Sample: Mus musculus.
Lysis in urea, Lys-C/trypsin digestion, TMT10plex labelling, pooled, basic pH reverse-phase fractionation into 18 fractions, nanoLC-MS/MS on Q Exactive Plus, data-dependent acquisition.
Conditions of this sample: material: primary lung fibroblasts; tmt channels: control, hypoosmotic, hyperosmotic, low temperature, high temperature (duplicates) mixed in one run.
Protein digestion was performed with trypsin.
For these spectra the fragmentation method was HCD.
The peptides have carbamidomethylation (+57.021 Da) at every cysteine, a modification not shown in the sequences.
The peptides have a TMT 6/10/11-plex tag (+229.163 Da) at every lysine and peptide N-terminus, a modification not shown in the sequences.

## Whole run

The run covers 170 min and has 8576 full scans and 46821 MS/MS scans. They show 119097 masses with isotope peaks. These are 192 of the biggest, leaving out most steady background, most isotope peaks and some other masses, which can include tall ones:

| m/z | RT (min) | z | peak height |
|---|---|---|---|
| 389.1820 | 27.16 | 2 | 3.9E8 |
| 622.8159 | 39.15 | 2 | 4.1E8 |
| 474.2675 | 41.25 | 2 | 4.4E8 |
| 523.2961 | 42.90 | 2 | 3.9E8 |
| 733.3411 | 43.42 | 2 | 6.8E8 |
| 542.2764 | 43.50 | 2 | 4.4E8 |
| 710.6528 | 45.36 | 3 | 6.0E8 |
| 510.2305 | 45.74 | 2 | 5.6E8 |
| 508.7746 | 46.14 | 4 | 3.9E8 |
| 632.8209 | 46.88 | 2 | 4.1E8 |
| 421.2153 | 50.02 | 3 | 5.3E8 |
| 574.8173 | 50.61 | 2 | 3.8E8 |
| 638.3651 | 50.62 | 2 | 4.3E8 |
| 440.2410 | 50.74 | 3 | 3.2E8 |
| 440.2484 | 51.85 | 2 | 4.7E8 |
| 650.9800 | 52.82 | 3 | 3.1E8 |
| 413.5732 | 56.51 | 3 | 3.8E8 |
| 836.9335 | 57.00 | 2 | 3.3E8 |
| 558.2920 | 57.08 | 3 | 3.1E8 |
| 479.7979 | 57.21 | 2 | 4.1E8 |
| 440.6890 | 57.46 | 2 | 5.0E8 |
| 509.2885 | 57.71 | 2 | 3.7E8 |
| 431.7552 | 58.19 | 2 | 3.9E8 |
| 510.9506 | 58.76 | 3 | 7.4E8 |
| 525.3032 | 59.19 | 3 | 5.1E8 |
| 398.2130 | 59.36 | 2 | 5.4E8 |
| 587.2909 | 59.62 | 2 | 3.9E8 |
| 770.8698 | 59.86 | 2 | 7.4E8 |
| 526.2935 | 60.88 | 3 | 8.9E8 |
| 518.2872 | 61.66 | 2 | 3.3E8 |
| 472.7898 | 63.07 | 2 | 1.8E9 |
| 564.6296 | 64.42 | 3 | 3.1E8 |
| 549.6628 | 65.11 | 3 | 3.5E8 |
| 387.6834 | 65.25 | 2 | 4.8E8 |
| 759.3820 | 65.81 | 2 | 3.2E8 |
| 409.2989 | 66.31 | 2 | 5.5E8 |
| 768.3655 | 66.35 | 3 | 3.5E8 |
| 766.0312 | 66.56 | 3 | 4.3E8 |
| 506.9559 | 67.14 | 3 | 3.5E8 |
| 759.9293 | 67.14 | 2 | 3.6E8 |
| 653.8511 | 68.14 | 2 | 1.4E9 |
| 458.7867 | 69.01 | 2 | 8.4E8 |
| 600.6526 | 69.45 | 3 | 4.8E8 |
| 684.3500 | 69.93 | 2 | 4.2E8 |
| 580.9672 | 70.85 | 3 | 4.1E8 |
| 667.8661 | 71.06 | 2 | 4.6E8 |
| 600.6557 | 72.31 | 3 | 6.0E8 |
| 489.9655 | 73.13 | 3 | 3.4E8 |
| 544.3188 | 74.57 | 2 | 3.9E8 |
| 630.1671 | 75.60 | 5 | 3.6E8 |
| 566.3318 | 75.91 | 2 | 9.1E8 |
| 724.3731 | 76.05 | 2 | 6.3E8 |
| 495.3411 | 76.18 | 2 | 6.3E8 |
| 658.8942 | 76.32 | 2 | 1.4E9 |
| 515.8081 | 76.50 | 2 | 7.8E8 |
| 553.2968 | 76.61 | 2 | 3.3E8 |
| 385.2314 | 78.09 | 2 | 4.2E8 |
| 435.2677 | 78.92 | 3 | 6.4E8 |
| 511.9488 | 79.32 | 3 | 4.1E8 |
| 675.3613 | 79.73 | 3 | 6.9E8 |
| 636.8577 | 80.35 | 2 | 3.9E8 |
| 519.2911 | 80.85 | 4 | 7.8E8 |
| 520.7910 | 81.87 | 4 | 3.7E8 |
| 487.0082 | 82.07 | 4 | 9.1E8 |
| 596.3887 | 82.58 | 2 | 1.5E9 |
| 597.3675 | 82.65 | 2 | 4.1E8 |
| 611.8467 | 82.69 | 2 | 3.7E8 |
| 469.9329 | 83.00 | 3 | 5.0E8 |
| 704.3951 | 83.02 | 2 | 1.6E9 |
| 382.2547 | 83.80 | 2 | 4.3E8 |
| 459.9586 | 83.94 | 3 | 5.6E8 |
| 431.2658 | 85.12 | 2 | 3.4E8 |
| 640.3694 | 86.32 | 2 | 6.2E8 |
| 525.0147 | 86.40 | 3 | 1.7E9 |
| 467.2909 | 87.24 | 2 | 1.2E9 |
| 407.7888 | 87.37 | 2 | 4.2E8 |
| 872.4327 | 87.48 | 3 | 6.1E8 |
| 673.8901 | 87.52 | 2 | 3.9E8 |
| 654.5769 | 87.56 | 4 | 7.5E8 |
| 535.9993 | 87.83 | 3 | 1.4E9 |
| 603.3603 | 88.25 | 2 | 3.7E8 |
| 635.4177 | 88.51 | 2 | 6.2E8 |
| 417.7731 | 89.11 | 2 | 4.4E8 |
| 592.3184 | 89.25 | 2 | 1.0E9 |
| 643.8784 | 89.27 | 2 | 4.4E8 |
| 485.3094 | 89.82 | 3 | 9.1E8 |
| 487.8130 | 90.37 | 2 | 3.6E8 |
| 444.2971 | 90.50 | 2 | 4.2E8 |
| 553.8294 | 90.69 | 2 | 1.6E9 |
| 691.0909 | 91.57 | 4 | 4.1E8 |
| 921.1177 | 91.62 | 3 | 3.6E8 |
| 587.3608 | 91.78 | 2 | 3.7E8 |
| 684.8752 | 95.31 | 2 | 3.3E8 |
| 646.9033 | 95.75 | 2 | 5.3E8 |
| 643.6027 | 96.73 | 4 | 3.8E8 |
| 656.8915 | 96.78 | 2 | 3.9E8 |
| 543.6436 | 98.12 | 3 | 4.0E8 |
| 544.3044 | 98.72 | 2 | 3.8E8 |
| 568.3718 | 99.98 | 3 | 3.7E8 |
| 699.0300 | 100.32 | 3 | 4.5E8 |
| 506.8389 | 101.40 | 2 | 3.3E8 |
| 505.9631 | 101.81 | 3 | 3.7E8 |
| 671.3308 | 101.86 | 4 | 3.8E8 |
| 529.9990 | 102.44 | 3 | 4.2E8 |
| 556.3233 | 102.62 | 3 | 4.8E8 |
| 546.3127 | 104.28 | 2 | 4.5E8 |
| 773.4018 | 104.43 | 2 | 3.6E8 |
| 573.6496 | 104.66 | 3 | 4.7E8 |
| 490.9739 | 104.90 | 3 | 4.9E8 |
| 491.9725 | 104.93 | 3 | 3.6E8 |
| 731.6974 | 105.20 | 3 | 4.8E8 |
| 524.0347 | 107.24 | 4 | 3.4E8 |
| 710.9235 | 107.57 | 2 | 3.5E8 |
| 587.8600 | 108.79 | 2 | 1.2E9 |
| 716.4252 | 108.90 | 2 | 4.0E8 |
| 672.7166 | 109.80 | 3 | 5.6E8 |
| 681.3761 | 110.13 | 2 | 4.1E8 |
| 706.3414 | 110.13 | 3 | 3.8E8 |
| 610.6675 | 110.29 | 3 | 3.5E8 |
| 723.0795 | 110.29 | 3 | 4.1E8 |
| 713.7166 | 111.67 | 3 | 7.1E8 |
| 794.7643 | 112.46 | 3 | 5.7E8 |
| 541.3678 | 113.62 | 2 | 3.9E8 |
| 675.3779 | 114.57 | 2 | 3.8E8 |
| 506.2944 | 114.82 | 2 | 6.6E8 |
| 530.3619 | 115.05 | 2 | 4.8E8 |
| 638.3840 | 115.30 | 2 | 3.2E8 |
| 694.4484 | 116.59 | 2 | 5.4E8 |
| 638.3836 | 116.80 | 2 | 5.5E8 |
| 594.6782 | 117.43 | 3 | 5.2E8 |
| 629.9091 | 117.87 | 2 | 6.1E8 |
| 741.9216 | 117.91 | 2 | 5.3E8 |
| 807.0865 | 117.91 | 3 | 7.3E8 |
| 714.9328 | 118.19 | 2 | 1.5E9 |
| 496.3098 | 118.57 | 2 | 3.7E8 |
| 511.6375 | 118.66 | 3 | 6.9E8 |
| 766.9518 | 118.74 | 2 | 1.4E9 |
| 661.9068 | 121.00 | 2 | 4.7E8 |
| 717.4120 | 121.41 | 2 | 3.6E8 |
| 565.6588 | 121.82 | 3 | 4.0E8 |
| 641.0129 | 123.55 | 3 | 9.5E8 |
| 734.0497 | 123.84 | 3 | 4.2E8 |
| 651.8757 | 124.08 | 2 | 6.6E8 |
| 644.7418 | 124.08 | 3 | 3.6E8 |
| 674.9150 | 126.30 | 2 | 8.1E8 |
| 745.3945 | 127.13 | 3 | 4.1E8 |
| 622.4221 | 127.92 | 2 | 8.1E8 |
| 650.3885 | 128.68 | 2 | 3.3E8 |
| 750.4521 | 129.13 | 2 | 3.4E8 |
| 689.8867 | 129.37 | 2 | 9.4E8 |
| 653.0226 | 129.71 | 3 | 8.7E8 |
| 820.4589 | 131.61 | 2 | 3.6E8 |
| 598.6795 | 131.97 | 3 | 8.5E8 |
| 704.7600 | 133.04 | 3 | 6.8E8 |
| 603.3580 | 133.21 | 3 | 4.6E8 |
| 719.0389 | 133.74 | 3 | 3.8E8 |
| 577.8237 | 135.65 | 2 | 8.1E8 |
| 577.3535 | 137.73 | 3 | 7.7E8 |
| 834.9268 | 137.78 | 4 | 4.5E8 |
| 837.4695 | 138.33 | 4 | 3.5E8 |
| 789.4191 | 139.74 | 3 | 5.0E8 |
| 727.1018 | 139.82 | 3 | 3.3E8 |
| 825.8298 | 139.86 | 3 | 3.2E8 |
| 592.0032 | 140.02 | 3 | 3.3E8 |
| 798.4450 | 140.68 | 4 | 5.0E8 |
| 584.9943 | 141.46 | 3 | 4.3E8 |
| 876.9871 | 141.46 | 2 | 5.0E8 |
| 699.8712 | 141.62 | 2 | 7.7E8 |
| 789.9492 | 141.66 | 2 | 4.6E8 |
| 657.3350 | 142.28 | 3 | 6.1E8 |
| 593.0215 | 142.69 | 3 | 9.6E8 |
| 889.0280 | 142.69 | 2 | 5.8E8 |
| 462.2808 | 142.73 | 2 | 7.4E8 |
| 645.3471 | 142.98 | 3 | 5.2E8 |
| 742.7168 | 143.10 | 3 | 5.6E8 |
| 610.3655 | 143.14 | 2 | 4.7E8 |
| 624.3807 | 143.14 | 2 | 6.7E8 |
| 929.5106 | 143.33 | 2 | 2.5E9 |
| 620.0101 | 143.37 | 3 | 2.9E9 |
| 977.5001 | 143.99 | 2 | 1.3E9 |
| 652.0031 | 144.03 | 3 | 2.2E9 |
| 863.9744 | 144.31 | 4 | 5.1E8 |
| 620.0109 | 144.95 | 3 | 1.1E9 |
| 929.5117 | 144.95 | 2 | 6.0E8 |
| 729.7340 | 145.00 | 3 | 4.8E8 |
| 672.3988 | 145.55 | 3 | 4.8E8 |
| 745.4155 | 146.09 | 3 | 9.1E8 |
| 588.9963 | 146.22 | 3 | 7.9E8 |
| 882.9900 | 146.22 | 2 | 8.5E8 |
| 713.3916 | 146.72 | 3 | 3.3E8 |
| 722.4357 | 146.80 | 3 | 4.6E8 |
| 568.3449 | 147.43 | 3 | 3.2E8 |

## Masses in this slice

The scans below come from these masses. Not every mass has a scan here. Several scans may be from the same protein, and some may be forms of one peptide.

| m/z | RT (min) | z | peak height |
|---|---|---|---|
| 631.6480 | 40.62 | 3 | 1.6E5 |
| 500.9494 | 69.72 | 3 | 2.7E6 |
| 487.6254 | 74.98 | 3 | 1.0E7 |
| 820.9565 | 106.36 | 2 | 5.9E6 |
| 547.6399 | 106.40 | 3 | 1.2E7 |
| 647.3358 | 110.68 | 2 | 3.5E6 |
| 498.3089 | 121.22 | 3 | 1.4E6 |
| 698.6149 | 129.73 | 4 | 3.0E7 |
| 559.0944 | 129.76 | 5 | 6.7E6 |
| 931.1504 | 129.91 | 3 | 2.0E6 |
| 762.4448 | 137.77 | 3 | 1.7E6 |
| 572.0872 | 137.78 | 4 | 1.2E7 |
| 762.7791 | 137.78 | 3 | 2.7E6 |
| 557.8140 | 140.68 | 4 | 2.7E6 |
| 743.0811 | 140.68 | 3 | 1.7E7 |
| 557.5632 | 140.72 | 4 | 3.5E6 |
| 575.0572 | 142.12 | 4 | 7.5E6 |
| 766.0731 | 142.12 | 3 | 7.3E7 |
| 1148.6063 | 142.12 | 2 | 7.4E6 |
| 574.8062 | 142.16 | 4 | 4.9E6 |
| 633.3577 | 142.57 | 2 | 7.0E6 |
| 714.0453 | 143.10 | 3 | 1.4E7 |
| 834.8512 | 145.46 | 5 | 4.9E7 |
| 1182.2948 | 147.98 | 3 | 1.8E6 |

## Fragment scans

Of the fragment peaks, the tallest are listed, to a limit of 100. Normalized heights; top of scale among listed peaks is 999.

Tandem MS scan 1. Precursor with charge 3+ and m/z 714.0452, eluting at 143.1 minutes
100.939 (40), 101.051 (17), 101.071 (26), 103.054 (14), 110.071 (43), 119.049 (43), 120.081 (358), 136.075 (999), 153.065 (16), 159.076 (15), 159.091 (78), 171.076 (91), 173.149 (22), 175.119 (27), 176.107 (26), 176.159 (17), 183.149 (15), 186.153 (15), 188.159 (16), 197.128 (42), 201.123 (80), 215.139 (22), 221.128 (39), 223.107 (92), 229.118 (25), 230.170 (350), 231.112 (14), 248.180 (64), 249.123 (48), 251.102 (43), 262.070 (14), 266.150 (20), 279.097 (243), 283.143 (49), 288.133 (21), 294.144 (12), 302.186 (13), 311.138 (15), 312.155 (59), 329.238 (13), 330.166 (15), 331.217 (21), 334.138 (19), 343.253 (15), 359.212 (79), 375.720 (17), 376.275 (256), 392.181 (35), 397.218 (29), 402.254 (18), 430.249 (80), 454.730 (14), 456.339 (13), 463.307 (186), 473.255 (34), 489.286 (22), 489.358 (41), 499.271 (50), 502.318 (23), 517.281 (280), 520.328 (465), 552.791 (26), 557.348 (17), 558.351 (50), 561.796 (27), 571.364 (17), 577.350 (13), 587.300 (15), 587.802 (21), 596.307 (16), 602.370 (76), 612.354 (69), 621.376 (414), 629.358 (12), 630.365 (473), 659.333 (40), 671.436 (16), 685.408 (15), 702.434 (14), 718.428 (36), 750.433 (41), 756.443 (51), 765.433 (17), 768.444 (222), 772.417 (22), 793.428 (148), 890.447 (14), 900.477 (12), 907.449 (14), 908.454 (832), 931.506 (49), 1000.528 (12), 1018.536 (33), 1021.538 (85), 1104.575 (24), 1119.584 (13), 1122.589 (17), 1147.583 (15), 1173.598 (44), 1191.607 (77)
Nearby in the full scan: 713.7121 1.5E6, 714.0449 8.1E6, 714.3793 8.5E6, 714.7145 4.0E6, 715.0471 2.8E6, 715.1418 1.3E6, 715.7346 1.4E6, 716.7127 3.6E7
Peptide: EASIYDLTSYFTGSK, high, 99%
Assigned peaks: 120.081: imm. F, 136.075: imm. Y, 159.076: int. AS, 197.128: int. LT-H2O, 201.123: int. SI, 215.139: int. LT, 221.128: int. FT-CO, 223.107: int. SY-CO, 229.118: int. DL, 230.170: cleaved tag, 231.112: int. FT-H2O, 249.123: int. FT, 251.102: int. SY, 279.097: int. YD, 283.143: int. YF-CO, 302.186: y4-H2O++, 311.138: int. YF, 312.155: int. DLT-H2O, 330.166: int. DLT, 331.217: a1, 359.212: b1, 375.720: y5-H2O++, 376.275: y1, 392.181: int. IYD, 402.254: a2, 430.249: b2, 463.307: y2, 489.286: a3, 499.271: b3-H2O, 502.318: y3-H2O, 517.281: b3, 520.328: y3, 602.370: a4, 612.354: b4-H2O, 621.376: y4, 630.365: b4, 750.433: y5-H2O, 765.433: a5, 768.444: y5, 793.428: b5, 890.447: b6-H2O, 908.454: b6, 931.506: y6, 1000.528: y7-H2O, 1018.536: y7, 1021.538: b7, 1104.575: b8-H2O, 1119.584: y8, 1122.589: b8, 1191.607: b9-H2O

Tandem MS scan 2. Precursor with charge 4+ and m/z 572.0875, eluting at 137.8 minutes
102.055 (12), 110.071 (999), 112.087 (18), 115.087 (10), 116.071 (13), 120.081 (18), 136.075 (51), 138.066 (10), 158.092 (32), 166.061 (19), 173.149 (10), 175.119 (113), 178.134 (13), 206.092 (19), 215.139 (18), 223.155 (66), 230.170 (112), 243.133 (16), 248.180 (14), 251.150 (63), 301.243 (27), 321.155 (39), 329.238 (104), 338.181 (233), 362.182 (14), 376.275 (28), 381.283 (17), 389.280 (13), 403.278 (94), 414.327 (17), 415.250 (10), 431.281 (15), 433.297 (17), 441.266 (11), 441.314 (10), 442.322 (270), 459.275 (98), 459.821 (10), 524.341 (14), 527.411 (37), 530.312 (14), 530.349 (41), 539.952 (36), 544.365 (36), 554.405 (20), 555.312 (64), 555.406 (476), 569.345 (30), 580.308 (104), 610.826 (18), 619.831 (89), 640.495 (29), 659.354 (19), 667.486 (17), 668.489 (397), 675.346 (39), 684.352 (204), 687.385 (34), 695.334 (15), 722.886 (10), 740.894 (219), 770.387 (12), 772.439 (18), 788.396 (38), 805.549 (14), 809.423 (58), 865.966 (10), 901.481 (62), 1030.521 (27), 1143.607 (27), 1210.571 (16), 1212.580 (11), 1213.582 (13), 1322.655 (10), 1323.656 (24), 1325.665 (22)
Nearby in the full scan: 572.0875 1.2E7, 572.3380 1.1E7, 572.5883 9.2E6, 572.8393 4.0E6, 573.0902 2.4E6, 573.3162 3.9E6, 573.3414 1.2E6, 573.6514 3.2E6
Peptide: VLLLHLEEGKDLEYR, high, 99%
Assigned peaks: 102.055: imm. E, 110.071: imm. H, 112.087: imm. R-NH3, 136.075: imm. Y, 158.092: y1-NH3, 175.119: y1, 215.139: int. LE-CO, 223.155: int. LH-CO, 230.170: cleaved tag, 243.133: int. LE, 251.150: int. LH, 301.243: a1, 321.155: y2-NH3, 329.238: b1, 338.181: y2, 403.278: b5++, 414.327: a2, 442.322: b2, 459.821: b6++, 524.341: b7++, 527.411: a3, 530.312: int. GKD, 539.952: y11+++, 555.312: y7++, 555.406: b3, 569.345: b11+++, 580.308: y4, 610.826: y8-H2O++, 619.831: y8++, 640.495: a4, 659.354: int. EGKD, 668.489: b4, 675.346: y9-H2O++, 684.352: y9++, 695.334: y5, 740.894: y10++, 805.549: b5, 809.423: y11++, 865.966: y12++

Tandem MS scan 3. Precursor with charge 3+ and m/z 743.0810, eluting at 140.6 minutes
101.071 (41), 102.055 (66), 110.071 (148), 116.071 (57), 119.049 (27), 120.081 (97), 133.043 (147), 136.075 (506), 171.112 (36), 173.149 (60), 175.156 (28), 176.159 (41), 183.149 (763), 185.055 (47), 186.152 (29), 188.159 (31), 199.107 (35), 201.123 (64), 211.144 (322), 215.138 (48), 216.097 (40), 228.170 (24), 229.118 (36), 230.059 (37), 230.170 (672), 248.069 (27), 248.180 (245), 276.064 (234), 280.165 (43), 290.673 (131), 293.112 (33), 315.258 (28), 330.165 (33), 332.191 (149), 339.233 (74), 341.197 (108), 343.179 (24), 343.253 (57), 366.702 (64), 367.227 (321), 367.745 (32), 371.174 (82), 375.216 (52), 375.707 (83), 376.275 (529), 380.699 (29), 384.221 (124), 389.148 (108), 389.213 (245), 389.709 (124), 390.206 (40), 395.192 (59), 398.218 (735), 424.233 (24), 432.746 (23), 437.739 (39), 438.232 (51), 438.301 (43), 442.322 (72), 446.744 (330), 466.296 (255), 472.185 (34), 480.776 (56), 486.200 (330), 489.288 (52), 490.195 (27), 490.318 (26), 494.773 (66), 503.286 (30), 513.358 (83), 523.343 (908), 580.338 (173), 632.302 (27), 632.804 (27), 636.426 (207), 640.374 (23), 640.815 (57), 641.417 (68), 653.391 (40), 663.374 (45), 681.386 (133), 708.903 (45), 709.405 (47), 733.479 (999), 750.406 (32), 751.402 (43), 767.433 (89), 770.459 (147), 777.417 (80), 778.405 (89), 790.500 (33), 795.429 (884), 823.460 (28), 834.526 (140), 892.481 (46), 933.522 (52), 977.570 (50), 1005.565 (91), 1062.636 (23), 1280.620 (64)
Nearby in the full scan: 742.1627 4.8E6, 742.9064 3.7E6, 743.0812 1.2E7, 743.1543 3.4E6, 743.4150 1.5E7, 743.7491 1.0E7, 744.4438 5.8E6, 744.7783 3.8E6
Peptide: HVNTNPLCDLTPIFK, high, 99%
Assigned peaks: 110.071: imm. H, 120.081: imm. F, 133.043: imm. C(cam), 171.112: int. TP-CO, 183.149: int. PL-CO, 199.107: int. TP, 201.123: int. DL-CO, 211.144: int. PL, 215.138: int. LT, 216.097: int. NT, 229.118: int. DL, 230.170: cleaved tag, 248.069: int. CD-CO, 276.064: int. CD, 290.673: b3++, 330.165: int. DLT, 332.191: b4-H2O++, 339.233: a1, 341.197: b4++, 367.227: b1, 371.174: int. PLC, 376.275: y1, 389.148: int. LCD, 389.213: b5-H2O++, 389.709: b5-NH3++, 398.218: b5++, 437.739: b6-H2O++, 438.232: b6-NH3++, 438.301: a2, 446.744: b6++, 466.296: b2, 486.200: int. PLCD, 490.195: int. CDLT, 494.773: b7-NH3++, 503.286: b7++, 523.343: y2, 580.338: b3, 632.302: b9-NH3++, 632.804: b9-NH3++ isotope, 636.426: y3, 640.815: b9++, 653.391: a4, 663.374: b4-H2O, 681.386: b4, 733.479: y4, 767.433: a5, 777.417: b5-H2O, 778.405: b5-NH3, 795.429: b5, 834.526: y5, 892.481: b6, 977.570: a7, 1005.565: b7, 1062.636: y7, 1280.620: b9

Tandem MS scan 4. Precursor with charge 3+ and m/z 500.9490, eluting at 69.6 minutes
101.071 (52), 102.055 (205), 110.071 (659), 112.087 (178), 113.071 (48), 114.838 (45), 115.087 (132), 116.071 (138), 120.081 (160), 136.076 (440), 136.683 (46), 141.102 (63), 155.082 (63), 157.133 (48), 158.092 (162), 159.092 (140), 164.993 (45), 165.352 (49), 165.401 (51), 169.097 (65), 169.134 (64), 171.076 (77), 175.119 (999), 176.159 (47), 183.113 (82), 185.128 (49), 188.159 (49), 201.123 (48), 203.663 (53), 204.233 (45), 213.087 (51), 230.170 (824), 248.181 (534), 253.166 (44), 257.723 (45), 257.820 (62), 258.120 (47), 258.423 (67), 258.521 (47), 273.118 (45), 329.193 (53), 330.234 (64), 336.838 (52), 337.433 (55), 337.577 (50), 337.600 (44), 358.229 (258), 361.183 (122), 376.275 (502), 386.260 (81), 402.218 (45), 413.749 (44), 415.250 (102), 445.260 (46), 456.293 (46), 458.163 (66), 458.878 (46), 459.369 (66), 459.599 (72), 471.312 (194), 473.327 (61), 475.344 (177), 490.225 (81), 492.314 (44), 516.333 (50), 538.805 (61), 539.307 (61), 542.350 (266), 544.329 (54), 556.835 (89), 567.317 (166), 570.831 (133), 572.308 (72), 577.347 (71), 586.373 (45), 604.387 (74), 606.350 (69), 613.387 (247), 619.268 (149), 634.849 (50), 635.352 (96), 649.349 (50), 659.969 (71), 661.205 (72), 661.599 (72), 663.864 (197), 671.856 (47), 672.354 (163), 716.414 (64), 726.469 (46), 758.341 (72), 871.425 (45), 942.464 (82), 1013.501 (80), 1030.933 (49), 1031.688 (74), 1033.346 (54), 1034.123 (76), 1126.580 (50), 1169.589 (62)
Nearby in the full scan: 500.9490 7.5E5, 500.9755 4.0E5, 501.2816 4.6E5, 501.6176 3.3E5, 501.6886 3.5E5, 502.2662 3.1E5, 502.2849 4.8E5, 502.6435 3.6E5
Peptide: QLAALREEADR, high, 99%
Assigned peaks: 101.071: imm. Q, 102.055: imm. E, 112.087: imm. R-NH3, 158.092: y1-NH3, 175.119: y1, 230.170: cleaved tag, 273.118: y2-NH3, 330.234: a1, 358.229: b1, 361.183: y3, 471.312: b2, 490.225: y4, 542.350: b3, 570.831: b8++, 572.308: y10++, 606.350: b9++, 613.387: b4, 619.268: y5, 663.864: b10++, 726.469: b5, 758.341: y6-NH3, 871.425: y7-NH3, 942.464: y8-NH3, 1013.501: y9-NH3, 1126.580: y10-NH3

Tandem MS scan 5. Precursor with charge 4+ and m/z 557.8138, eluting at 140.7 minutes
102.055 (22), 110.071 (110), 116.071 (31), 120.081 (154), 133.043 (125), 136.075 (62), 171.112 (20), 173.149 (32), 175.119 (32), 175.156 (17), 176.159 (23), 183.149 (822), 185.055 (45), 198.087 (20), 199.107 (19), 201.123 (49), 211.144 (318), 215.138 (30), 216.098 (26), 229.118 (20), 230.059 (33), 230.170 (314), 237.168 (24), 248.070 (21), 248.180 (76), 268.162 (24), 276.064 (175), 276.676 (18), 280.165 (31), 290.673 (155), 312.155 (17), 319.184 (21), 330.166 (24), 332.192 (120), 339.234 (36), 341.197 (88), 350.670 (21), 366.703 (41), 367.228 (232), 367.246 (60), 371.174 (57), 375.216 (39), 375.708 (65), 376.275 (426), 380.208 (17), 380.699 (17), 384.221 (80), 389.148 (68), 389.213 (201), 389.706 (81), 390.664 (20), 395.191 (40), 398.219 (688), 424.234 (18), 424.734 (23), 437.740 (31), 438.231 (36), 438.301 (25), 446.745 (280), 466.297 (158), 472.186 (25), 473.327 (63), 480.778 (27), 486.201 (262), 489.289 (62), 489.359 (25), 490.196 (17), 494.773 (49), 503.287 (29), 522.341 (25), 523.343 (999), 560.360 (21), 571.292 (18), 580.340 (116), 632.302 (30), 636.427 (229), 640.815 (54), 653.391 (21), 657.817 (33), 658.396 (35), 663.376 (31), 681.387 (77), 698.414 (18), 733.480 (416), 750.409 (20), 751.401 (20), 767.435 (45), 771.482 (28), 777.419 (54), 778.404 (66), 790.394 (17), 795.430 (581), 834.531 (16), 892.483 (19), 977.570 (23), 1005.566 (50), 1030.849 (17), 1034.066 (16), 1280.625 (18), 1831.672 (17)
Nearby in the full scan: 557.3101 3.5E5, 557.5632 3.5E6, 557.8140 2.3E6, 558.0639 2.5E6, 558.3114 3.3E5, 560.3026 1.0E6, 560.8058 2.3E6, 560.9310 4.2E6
Peptide: HVNTNPLCDLTPIFK at M+1, high, 99%
Assigned peaks: 110.071: imm. H, 120.081: imm. F, 133.043: imm. C(cam), 171.112: int. TP-CO, 183.149: int. PL-CO, 198.087: int. NT-H2O, 199.107: int. TP, 201.123: int. DL-CO, 211.144: int. PL, 215.138: int. LT, 216.098: int. NT, 229.118: int. DL, 230.170: cleaved tag, 248.070: int. CD-CO, 276.064: int. CD, 290.673: b3++, 312.155: int. DLT-H2O, 330.166: int. DLT, 332.192: b4-H2O++, 339.234: a1, 341.197: b4++, 367.228: b1, 367.246: y4++, 371.174: int. PLC, 376.275: y1, 389.148: int. LCD, 389.213: b5-H2O++, 389.706: b5-NH3++, 398.219: b5++, 437.740: b6-H2O++, 438.231: b6-NH3++, 438.301: a2, 446.745: b6++, 466.297: b2, 486.201: int. PLCD, 490.196: int. CDLT, 494.773: b7-NH3++, 503.287: b7++, 523.343: y2, 580.340: b3, 632.302: b9-NH3++, 636.427: y3, 640.815: b9++, 653.391: a4, 663.376: b4-H2O, 681.387: b4, 733.480: y4, 767.435: a5, 777.419: b5-H2O, 778.404: b5-NH3, 795.430: b5, 834.531: y5, 892.483: b6, 977.570: a7, 1005.566: b7, 1280.625: b9

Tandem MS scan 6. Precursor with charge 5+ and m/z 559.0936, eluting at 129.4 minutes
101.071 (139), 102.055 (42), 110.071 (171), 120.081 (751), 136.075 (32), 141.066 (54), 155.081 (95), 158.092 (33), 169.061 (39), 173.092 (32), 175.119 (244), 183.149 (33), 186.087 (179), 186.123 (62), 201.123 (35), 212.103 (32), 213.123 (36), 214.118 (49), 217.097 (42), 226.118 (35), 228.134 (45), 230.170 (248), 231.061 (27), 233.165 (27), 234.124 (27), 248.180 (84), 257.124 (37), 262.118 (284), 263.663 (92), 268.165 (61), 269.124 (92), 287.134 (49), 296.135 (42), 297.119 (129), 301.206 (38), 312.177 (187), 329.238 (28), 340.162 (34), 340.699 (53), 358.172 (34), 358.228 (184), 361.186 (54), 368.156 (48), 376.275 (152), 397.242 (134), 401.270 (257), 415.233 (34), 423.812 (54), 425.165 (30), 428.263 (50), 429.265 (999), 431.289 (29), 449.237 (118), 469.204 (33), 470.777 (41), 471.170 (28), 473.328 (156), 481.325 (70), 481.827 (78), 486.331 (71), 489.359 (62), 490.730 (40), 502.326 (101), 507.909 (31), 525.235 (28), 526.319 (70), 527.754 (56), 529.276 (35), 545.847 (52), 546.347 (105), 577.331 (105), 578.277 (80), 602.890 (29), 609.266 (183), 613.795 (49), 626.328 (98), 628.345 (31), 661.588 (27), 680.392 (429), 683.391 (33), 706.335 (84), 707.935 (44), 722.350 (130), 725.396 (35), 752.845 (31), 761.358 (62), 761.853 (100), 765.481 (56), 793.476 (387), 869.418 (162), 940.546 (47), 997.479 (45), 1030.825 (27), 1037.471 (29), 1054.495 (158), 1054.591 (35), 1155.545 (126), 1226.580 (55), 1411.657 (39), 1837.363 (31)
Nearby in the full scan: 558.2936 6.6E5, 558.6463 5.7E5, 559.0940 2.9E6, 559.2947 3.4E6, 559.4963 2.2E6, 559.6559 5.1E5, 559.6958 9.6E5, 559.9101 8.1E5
Peptide: AGAPPGLFNVVQGGAATGQFLCHHR, high, 99%
Assigned peaks: 101.071: imm. Q, 110.071: imm. H, 120.081: imm. F, 155.081: int. PG, 158.092: y1-NH3, 173.092: int. AT, 175.119: y1, 186.087: int. QG, 186.123: int. NV-CO, 214.118: int. NV, 226.118: int. GAP, 228.134: int. VQ, 230.170: cleaved tag, 234.124: int. FN-CO, 257.124: int. GGAA, 262.118: int. FN, 268.165: int. PGL, 269.124: int. TGQ-H2O, 287.134: int. TGQ, 301.206: b1, 312.177: y2, 358.172: int. ATGQ, 358.228: b2, 361.186: int. FNV, 401.270: a3, 415.233: int. PGLF, 429.265: b3, 449.237: y3, 490.730: y7-NH3++, 526.319: b4, 527.754: y8++, 529.276: int. PGLFN, 578.277: y9++, 609.266: y4, 613.795: y10++, 626.328: int. PPGLFN, 628.345: int. PGLFNV, 680.392: b6, 706.335: y13++, 722.350: y5, 761.358: y14-H2O++, 761.853: y14-NH3++, 765.481: a7, 793.476: b7, 869.418: y6, 940.546: b8, 997.479: y7, 1037.471: y8-NH3, 1054.495: y8, 1054.591: b9, 1155.545: y9, 1226.580: y10, 1411.657: y13

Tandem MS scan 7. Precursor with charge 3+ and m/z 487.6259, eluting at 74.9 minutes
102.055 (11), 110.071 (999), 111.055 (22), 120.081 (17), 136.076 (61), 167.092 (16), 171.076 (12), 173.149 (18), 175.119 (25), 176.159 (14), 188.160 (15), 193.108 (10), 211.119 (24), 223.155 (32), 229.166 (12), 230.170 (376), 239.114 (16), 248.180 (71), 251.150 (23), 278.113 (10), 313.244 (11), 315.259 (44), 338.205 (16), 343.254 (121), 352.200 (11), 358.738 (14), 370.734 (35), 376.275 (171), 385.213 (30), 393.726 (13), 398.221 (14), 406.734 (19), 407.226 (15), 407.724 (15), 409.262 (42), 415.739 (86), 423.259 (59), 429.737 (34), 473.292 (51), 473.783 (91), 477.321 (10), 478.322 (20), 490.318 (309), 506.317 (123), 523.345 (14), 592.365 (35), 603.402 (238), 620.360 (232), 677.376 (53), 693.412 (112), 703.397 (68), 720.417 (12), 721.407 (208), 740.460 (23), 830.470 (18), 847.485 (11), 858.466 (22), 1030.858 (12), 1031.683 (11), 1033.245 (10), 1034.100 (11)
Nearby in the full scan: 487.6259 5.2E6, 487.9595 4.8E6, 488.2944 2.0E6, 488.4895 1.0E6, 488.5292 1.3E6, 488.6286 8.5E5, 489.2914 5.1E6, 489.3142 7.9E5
Peptide: LYNTHLNK, high, 99%
Assigned peaks: 110.071: imm. H, 136.076: imm. Y, 211.119: int. TH-CO, 223.155: int. HL-CO, 230.170: cleaved tag, 239.114: int. TH, 251.150: int. HL, 278.113: int. YN, 315.259: a1, 343.254: b1, 352.200: int. THL, 370.734: y4++, 376.275: y1, 429.737: b5++, 473.292: y2-NH3, 478.322: a2, 490.318: y2, 506.317: b2, 592.365: a3, 603.402: y3, 620.360: b3, 693.412: a4, 703.397: b4-H2O, 721.407: b4, 740.460: y4, 830.470: a5, 858.466: b5

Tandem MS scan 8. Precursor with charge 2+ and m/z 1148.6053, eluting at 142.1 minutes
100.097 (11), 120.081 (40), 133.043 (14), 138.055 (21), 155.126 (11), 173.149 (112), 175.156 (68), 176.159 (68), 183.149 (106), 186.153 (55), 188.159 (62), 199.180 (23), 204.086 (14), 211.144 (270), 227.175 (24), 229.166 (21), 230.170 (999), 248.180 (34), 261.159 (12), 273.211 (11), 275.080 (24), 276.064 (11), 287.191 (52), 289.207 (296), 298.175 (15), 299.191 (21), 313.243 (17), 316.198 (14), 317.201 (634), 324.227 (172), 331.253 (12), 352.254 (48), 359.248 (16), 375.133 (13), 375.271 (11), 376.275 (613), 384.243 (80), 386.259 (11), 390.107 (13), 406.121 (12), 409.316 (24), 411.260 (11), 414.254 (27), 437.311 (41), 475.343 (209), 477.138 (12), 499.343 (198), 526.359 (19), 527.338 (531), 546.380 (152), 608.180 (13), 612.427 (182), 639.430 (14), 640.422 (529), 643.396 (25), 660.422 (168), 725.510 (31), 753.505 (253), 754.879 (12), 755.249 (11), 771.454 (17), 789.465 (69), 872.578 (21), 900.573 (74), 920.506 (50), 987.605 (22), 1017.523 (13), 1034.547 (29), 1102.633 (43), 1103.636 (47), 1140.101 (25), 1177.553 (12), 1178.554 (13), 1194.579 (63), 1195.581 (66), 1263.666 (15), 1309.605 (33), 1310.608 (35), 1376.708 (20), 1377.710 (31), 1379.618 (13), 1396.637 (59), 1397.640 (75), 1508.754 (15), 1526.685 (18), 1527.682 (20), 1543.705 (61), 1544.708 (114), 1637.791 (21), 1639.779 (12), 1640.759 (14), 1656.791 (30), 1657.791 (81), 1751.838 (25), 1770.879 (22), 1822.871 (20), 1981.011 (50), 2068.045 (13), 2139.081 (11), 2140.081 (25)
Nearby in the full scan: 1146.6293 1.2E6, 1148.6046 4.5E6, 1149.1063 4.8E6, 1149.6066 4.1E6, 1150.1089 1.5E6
Peptide: SPLIIFSDCNMENAVK, high, 99%
Assigned peaks: 120.081: imm. F, 133.043: imm. C(cam), 183.149: int. PL-CO, 199.180: int. LI-CO, 211.144: int. PL, 227.175: int. LI, 230.170: cleaved tag, 261.159: int. IF, 275.080: int. CN, 276.064: int. DC, 289.207: a1, 317.201: b1, 324.227: int. PLI, 359.248: y1-NH3, 375.133: int. NME, 376.275: y1, 386.259: a2, 390.107: int. DCN, 406.121: int. CNM, 414.254: b2, 437.311: int. PLII, 475.343: y2, 477.138: int. SDCN, 499.343: a3, 527.338: b3, 546.380: y3, 612.427: a4, 640.422: b4, 643.396: y4-NH3, 660.422: y4, 725.510: a5, 753.505: b5, 771.454: y5-H2O, 789.465: y5, 872.578: a6, 900.573: b6, 920.506: y6, 987.605: b7, 1017.523: y7-NH3, 1034.547: y7, 1102.633: b8, 1103.636: b8 isotope, 1140.101: p-NH3++, 1177.553: y8-NH3, 1178.554: y8-NH3 isotope, 1194.579: y8, 1195.581: y8 isotope, 1309.605: y9, 1310.608: y9 isotope, 1376.708: b10, 1377.710: b10 isotope, 1379.618: y10-NH3, 1396.637: y10, 1397.640: y10 isotope, 1526.685: y11-NH3, 1527.682: y11-NH3 isotope, 1543.705: y11, 1656.791: y12

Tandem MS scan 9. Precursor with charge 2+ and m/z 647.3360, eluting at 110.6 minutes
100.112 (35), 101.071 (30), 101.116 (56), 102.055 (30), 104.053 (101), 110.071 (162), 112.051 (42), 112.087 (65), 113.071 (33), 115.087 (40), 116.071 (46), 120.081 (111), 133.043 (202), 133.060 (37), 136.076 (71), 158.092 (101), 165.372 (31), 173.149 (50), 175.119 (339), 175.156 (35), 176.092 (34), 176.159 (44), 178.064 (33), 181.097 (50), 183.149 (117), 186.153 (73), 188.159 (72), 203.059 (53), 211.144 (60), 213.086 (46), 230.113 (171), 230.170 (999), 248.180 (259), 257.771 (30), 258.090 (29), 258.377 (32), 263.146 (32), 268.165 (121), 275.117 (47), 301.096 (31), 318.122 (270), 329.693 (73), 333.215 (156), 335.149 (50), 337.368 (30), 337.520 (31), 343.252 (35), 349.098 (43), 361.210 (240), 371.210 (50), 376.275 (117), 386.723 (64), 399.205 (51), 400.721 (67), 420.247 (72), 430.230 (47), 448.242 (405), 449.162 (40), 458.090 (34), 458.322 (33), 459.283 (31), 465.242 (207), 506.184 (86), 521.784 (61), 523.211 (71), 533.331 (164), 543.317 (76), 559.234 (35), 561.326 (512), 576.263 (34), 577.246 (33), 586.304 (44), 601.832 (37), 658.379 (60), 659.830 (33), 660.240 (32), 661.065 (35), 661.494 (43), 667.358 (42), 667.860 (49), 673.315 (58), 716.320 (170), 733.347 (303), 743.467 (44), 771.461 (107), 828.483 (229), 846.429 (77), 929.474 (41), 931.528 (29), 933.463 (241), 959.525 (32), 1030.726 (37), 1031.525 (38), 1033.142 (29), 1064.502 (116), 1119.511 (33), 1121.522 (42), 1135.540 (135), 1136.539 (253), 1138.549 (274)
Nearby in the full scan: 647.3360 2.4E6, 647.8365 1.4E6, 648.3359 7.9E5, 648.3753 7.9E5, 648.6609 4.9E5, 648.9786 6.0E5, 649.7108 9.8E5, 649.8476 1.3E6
Peptide: MSLPIGMCR, high, 99%
Assigned peaks: 104.053: imm. M, 112.087: imm. R-NH3, 133.043: imm. C(cam), 158.092: y1-NH3, 175.119: y1, 183.149: int. LP-CO, 211.144: int. LP, 230.170: cleaved tag, 268.165: int. PIG, 318.122: y2-NH3, 333.215: a1, 335.149: y2, 349.098: int. GMC, 361.210: b1, 399.205: int. PIGM, 420.247: a2, 430.230: b2-H2O, 448.242: b2, 449.162: y3-NH3, 506.184: y4-NH3, 523.211: y4, 533.331: a3, 543.317: b3-H2O, 559.234: int. PIGMC, 561.326: b3, 658.379: b4, 716.320: y6-NH3, 733.347: y6, 743.467: a5, 771.461: b5, 828.483: b6, 846.429: y7, 931.528: a7, 933.463: y8, 959.525: b7

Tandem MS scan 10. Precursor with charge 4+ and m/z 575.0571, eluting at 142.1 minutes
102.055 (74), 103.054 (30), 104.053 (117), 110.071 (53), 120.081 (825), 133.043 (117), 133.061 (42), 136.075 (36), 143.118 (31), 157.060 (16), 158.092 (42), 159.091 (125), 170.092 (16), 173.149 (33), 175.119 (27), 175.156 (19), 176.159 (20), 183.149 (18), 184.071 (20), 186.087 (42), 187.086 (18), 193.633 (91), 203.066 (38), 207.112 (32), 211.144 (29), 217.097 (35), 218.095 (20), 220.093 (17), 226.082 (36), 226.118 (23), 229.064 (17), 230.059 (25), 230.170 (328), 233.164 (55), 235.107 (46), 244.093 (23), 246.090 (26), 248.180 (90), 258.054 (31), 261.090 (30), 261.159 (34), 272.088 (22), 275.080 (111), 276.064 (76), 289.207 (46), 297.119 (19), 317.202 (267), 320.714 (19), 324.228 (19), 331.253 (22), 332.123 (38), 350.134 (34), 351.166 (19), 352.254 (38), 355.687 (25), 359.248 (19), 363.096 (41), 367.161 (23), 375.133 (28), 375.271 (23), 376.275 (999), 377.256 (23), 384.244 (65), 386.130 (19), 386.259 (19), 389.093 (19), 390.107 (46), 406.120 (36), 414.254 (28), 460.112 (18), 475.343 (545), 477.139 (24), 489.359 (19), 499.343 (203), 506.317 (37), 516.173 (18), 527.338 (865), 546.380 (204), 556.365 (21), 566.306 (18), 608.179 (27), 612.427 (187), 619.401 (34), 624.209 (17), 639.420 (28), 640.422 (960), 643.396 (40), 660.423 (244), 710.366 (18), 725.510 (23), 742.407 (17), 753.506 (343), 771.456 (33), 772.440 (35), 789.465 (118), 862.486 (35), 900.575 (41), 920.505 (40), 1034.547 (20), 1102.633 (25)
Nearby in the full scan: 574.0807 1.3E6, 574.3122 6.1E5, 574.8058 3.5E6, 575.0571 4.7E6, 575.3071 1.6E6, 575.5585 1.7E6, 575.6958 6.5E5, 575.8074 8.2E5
Peptide: SPLIIFSDCNMENAVK at M+1, high, 99%
Assigned peaks: 102.055: imm. E, 104.053: imm. M, 120.081: imm. F, 133.043: imm. C(cam), 158.092: int. NA-CO, 183.149: int. PL-CO, 186.087: int. NA, 203.066: int. SD, 207.112: int. FS-CO, 211.144: int. PL, 217.097: int. FS-H2O, 218.095: int. NM-CO, 226.082: int. EN-H2O, 230.170: cleaved tag, 233.164: int. IF-CO, 235.107: int. FS, 244.093: int. EN, 246.090: int. NM, 261.090: int. ME, 261.159: int. IF, 275.080: int. CN, 276.064: int. DC, 289.207: a1, 317.202: b1, 324.228: int. PLI, 332.123: int. FSD-H2O, 350.134: int. FSD, 359.248: y1-NH3, 363.096: int. SDC, 375.133: int. NME, 376.275: y1, 386.259: a2, 390.107: int. DCN, 406.120: int. CNM, 414.254: b2, 475.343: y2, 477.139: int. SDCN, 499.343: a3, 527.338: b3, 546.380: y3, 612.427: a4, 640.422: b4, 643.396: y4-NH3, 660.423: y4, 725.510: a5, 753.506: b5, 771.456: y5-H2O, 772.440: y5-NH3, 789.465: y5, 900.575: b6, 920.505: y6, 1034.547: y7, 1102.633: b8

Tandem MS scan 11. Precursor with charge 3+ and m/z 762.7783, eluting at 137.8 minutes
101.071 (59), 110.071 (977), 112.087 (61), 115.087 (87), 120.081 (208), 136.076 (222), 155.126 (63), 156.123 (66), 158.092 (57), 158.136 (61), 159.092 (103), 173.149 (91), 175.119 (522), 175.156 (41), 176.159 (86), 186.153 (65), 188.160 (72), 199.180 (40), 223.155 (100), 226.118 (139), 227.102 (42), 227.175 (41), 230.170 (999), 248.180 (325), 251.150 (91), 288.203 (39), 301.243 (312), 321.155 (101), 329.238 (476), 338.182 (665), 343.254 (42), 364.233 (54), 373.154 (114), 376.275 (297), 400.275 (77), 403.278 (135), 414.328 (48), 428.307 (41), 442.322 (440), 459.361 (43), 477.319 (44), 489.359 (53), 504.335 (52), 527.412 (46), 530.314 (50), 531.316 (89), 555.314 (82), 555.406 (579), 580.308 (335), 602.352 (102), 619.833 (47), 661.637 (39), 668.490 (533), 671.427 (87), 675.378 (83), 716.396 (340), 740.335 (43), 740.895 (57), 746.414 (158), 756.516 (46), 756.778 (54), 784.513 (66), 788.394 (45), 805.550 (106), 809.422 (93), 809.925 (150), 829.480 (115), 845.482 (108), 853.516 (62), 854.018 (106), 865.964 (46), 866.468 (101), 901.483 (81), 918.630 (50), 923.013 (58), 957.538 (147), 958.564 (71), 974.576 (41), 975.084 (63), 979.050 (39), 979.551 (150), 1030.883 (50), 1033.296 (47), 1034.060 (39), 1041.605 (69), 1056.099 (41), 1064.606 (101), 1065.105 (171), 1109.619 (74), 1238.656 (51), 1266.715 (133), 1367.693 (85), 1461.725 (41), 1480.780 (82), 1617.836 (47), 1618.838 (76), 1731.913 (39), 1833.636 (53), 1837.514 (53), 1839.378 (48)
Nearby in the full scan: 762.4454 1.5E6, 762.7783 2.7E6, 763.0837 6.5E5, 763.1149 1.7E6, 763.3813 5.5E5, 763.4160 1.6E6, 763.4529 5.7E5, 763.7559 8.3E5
Peptide: VLLLHLEEGKDLEYR at M+1, high, 99%
Assigned peaks: 110.071: imm. H, 112.087: imm. R-NH3, 136.076: imm. Y, 158.092: y1-NH3, 175.119: y1, 199.180: int. LL-CO, 223.155: int. LH-CO, 227.175: int. LL, 230.170: cleaved tag, 251.150: int. LH, 301.243: a1, 321.155: y2-NH3, 329.238: b1, 338.182: y2, 364.233: int. LLH, 403.278: b5++, 414.328: a2, 442.322: b2, 477.319: int. LLLH, 527.412: a3, 530.314: int. GKD, 531.316: int. GKD isotope, 555.314: y7++, 555.406: b3, 580.308: y4, 619.833: y8++, 668.490: b4, 740.895: y10++, 756.778: p-NH3+++, 805.550: b5, 809.422: y11++, 809.925: y11++ isotope, 853.516: b11++, 854.018: b11++ isotope, 865.964: y12++, 866.468: y12++ isotope, 918.630: b6, 974.576: b13++, 975.084: b13++ isotope, 979.050: y14++, 979.551: y14++ isotope, 1109.619: y7, 1238.656: y8, 1367.693: y9, 1480.780: y10, 1617.836: y11, 1618.838: y11 isotope

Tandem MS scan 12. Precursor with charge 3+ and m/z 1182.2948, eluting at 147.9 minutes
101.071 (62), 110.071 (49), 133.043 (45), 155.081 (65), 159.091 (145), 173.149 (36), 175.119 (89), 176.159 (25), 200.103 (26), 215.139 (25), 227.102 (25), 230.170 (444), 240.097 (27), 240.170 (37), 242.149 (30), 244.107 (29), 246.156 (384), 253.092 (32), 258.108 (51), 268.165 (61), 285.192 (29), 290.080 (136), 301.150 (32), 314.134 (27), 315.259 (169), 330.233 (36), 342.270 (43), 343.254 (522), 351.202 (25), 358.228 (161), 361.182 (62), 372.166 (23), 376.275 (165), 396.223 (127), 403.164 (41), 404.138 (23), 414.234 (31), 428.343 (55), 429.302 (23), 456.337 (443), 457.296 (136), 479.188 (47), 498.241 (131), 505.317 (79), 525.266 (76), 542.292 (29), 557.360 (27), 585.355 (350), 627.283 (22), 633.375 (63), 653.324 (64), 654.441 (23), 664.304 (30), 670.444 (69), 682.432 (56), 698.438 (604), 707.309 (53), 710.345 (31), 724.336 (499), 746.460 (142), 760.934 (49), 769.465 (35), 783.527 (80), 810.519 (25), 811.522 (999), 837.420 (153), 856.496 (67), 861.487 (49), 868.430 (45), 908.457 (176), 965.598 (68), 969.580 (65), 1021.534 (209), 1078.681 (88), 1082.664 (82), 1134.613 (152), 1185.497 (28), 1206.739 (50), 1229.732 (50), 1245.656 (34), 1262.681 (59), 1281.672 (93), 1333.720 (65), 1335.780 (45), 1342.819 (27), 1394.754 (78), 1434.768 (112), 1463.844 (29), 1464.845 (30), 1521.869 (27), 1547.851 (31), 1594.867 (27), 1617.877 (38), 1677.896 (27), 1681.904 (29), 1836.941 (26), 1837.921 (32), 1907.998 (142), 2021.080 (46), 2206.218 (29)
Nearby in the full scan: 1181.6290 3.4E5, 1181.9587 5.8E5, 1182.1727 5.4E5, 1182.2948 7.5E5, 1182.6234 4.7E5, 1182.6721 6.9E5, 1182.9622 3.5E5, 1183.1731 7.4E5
Peptide: unidentified

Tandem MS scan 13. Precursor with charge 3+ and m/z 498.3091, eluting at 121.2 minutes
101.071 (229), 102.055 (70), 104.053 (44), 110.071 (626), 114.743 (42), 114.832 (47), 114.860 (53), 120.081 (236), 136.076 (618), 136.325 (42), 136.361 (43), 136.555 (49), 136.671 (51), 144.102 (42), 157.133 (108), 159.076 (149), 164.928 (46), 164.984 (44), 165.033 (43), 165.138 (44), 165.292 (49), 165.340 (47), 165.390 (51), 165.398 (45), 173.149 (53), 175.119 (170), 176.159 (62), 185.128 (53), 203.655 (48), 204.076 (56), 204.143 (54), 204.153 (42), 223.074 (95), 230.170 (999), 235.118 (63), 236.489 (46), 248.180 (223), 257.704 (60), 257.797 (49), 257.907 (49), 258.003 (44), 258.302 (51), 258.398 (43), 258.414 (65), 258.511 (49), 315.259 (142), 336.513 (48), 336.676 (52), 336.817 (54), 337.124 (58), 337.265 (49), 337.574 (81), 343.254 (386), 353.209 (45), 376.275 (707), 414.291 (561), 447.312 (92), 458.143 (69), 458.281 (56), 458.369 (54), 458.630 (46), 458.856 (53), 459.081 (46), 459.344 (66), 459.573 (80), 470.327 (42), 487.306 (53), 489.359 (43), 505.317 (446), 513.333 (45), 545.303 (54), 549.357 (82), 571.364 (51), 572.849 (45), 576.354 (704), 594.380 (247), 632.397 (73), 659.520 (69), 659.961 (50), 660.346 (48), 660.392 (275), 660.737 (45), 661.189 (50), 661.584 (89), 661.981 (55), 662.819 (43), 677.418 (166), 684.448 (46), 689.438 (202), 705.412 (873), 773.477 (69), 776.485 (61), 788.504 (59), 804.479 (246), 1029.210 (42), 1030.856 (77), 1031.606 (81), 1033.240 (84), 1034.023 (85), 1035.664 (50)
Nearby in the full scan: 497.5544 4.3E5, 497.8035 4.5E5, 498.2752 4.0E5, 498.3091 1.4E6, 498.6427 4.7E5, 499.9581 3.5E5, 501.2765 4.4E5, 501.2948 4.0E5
Peptide: LAYQVLAEK, high, 99%
Assigned peaks: 101.071: imm. Q, 102.055: imm. E, 136.076: imm. Y, 157.133: int. LA-CO, 185.128: int. LA, 230.170: cleaved tag, 315.259: a1, 343.254: b1, 376.275: y1, 414.291: b2, 487.306: y2-H2O, 505.317: y2, 549.357: a3, 576.354: y3, 677.418: a4, 689.438: y4, 705.412: b4, 776.485: a5, 788.504: y5, 804.479: b5

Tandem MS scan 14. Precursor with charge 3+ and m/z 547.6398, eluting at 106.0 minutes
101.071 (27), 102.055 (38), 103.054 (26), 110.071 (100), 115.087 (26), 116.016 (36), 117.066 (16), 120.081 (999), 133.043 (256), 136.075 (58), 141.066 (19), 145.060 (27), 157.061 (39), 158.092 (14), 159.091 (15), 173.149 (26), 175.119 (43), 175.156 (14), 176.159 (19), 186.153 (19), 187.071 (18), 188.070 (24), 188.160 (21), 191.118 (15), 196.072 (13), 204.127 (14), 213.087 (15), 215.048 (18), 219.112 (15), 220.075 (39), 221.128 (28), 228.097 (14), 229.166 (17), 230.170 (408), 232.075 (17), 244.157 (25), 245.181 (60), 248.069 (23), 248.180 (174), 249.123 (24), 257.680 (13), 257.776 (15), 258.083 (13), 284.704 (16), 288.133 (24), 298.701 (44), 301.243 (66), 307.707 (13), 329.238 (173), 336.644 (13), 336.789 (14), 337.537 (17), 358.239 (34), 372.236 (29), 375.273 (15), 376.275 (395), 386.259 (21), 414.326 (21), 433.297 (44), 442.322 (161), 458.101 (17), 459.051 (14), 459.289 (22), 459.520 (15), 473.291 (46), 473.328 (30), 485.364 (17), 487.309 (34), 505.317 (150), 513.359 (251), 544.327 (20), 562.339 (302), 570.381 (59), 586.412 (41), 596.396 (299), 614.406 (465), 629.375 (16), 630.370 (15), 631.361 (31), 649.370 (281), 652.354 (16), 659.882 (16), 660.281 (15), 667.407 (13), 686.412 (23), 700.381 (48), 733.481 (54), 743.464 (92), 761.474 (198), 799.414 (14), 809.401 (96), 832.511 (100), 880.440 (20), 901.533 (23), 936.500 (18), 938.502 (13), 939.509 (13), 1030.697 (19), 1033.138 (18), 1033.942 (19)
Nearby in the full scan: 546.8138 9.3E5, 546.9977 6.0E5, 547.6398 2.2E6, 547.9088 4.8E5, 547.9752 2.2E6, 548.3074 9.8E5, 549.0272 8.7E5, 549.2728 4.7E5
Peptide: VIATFACSGEK, high, 99%
Assigned peaks: 102.055: imm. E, 117.066: int. SG-CO, 120.081: imm. F, 133.043: imm. C(cam), 145.060: int. SG, 187.071: int. GE, 191.118: int. FA-CO, 219.112: int. FA, 220.075: int. CS-CO, 221.128: int. TF-CO, 230.170: cleaved tag, 232.075: int. AC, 244.157: y2-H2O++, 248.069: int. CS, 249.123: int. TF, 301.243: a1, 329.238: b1, 376.275: y1, 414.326: a2, 442.322: b2, 485.364: a3, 487.309: y2-H2O, 505.317: y2, 513.359: b3, 544.327: y3-H2O, 562.339: y3, 586.412: a4, 596.396: b4-H2O, 614.406: b4, 631.361: y4-H2O, 649.370: y4, 733.481: a5, 743.464: b5-H2O, 761.474: b5, 809.401: y5, 832.511: b6, 880.440: y6

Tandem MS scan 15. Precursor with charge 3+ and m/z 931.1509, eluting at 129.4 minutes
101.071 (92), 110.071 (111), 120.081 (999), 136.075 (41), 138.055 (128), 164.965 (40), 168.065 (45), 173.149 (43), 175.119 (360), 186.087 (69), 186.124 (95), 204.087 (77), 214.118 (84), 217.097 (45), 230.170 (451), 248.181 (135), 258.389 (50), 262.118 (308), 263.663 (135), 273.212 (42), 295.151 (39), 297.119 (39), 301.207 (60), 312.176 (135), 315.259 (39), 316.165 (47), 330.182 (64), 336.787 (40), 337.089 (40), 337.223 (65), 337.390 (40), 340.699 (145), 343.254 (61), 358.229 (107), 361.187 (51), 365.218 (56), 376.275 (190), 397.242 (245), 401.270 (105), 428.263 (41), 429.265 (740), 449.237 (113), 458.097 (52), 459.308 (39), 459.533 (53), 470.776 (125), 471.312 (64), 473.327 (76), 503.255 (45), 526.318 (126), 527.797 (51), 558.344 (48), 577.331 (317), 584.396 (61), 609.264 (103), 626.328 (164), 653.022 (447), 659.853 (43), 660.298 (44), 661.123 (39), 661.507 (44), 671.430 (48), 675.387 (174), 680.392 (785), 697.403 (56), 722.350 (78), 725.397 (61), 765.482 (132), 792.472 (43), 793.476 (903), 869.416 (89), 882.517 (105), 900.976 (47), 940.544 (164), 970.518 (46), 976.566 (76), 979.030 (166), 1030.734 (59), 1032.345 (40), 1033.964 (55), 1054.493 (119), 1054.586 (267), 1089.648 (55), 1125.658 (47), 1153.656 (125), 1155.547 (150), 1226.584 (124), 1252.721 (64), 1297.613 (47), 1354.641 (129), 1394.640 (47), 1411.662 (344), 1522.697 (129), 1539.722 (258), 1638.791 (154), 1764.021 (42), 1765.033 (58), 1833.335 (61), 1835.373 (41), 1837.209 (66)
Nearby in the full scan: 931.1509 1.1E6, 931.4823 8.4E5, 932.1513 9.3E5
Same neutral mass as scan 6, at another charge and at about the same time. Shared peaks include that scan's y3, y4, y5, y6, y8, y9, y10 and y13.
Peptide: AGAPPGLFNVVQGGAATGQFLCHHR, high, 99%
Assigned peaks: 101.071: imm. Q, 110.071: imm. H, 120.081: imm. F, 175.119: y1, 186.087: int. QG, 186.124: int. NV-CO, 214.118: int. NV, 230.170: cleaved tag, 262.118: int. FN, 273.212: a1, 295.151: y2-NH3, 301.207: b1, 312.176: y2, 358.229: b2, 361.187: int. FNV, 365.218: int. PPGL, 401.270: a3, 429.265: b3, 449.237: y3, 526.318: b4, 609.264: y4, 626.328: int. PPGLFN, 680.392: b6, 722.350: y5, 765.482: a7, 793.476: b7, 869.416: y6, 940.544: b8, 1054.493: y8, 1054.586: b9, 1125.658: a10, 1153.656: b10, 1155.547: y9, 1226.584: y10, 1252.721: b11, 1297.613: y11, 1354.641: y12, 1394.640: y13-NH3, 1411.662: y13, 1522.697: y14-NH3, 1539.722: y14, 1638.791: y15

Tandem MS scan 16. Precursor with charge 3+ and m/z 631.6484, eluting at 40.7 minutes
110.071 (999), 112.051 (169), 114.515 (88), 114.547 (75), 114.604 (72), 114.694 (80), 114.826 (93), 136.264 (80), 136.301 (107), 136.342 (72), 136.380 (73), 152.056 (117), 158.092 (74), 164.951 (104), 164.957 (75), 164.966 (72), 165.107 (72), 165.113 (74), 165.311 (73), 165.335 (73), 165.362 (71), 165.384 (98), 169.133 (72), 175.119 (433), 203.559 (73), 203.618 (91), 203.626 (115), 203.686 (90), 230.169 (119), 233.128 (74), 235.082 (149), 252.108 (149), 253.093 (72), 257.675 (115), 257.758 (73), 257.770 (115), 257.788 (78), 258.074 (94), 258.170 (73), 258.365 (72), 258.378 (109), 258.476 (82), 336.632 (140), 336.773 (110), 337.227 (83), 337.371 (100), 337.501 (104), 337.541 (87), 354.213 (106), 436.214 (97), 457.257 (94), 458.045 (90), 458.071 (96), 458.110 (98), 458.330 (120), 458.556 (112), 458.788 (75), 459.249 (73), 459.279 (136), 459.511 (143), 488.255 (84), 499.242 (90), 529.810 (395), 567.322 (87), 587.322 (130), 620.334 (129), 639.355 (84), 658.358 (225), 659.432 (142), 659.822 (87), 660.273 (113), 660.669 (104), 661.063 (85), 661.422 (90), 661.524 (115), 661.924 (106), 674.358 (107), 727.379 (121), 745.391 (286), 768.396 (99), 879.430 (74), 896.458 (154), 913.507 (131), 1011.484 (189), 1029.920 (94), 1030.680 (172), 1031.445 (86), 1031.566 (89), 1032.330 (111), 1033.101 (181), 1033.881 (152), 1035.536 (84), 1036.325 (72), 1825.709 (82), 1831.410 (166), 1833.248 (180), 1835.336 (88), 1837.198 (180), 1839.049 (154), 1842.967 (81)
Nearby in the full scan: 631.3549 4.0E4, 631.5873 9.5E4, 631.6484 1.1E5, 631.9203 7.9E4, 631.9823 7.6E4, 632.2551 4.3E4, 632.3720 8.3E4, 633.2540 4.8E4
Peptide: EEVASHDQEVEHVR, high, 99%
Assigned peaks: 110.071: imm. H, 158.092: y1-NH3, 175.119: y1, 230.169: cleaved tag, 488.255: b2, 499.242: b7++, 587.322: b3, 639.355: y5, 658.358: b4, 727.379: b5-H2O, 745.391: b5, 768.396: y6, 879.430: y7-NH3, 896.458: y7, 1011.484: y8

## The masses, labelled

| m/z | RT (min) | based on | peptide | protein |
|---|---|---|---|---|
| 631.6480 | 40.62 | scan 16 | EEVASHDQEVEHVR | Cgn |
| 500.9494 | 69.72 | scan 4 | QLAALREEADR | Cgn |
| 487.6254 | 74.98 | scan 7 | LYNTHLNK | Myo5a |
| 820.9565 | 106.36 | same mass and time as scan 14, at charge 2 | VIATFACSGEK | Aldh9a1 |
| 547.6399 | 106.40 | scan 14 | VIATFACSGEK | Aldh9a1 |
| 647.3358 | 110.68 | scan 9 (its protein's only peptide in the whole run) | MSLPIGMCR | P33monox (rests on one peptide) |
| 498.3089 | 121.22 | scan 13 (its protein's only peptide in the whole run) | LAYQVLAEK | Ncapg (rests on one peptide) |
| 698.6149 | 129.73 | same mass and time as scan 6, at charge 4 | AGAPPGLFNVVQGGAATGQFLCHHR | Aldh9a1 |
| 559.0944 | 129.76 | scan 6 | AGAPPGLFNVVQGGAATGQFLCHHR | Aldh9a1 |
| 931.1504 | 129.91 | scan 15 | AGAPPGLFNVVQGGAATGQFLCHHR | Aldh9a1 |
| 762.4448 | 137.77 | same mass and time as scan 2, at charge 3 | VLLLHLEEGKDLEYR | Myo5a |
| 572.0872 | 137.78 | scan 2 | VLLLHLEEGKDLEYR | Myo5a |
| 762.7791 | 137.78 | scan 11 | VLLLHLEEGKDLEYR at M+1 | Myo5a |
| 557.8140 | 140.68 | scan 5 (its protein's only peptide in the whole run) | HVNTNPLCDLTPIFK at M+1 | Nup50 (rests on one peptide) |
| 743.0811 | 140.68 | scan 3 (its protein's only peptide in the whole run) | HVNTNPLCDLTPIFK | Nup50 (rests on one peptide) |
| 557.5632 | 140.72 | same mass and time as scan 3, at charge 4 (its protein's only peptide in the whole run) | HVNTNPLCDLTPIFK | Nup50 (rests on one peptide) |
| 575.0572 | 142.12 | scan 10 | SPLIIFSDCNMENAVK at M+1 | Aldh9a1 |
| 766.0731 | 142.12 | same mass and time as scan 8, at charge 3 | SPLIIFSDCNMENAVK | Aldh9a1 |
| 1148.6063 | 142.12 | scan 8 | SPLIIFSDCNMENAVK | Aldh9a1 |
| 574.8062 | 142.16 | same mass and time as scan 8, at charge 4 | SPLIIFSDCNMENAVK | Aldh9a1 |
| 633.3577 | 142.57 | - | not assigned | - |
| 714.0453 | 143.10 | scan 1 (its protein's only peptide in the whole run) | EASIYDLTSYFTGSK | Casp8 (rests on one peptide) |
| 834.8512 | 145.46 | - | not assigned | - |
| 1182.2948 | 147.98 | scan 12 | not assigned | - |

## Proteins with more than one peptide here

- Scans 2, 7 and 11: 2 peptides of Unconventional myosin-Va (Myo5a, Q99104). These scans cover residues 37-51 and 527-534 of its 1853 residues.
- Scans 4 and 16: 2 peptides of Cingulin (Cgn, P59242). These scans cover residues 494-507 and 653-663 of its 1191 residues.
- Scans 6, 8, 10, 14 and 15: 3 peptides of 4-trimethylaminobutyraldehyde dehydrogenase (Aldh9a1, Q9JLJ2). These scans cover residues 39-49, 199-223 and 259-274 of its 494 residues.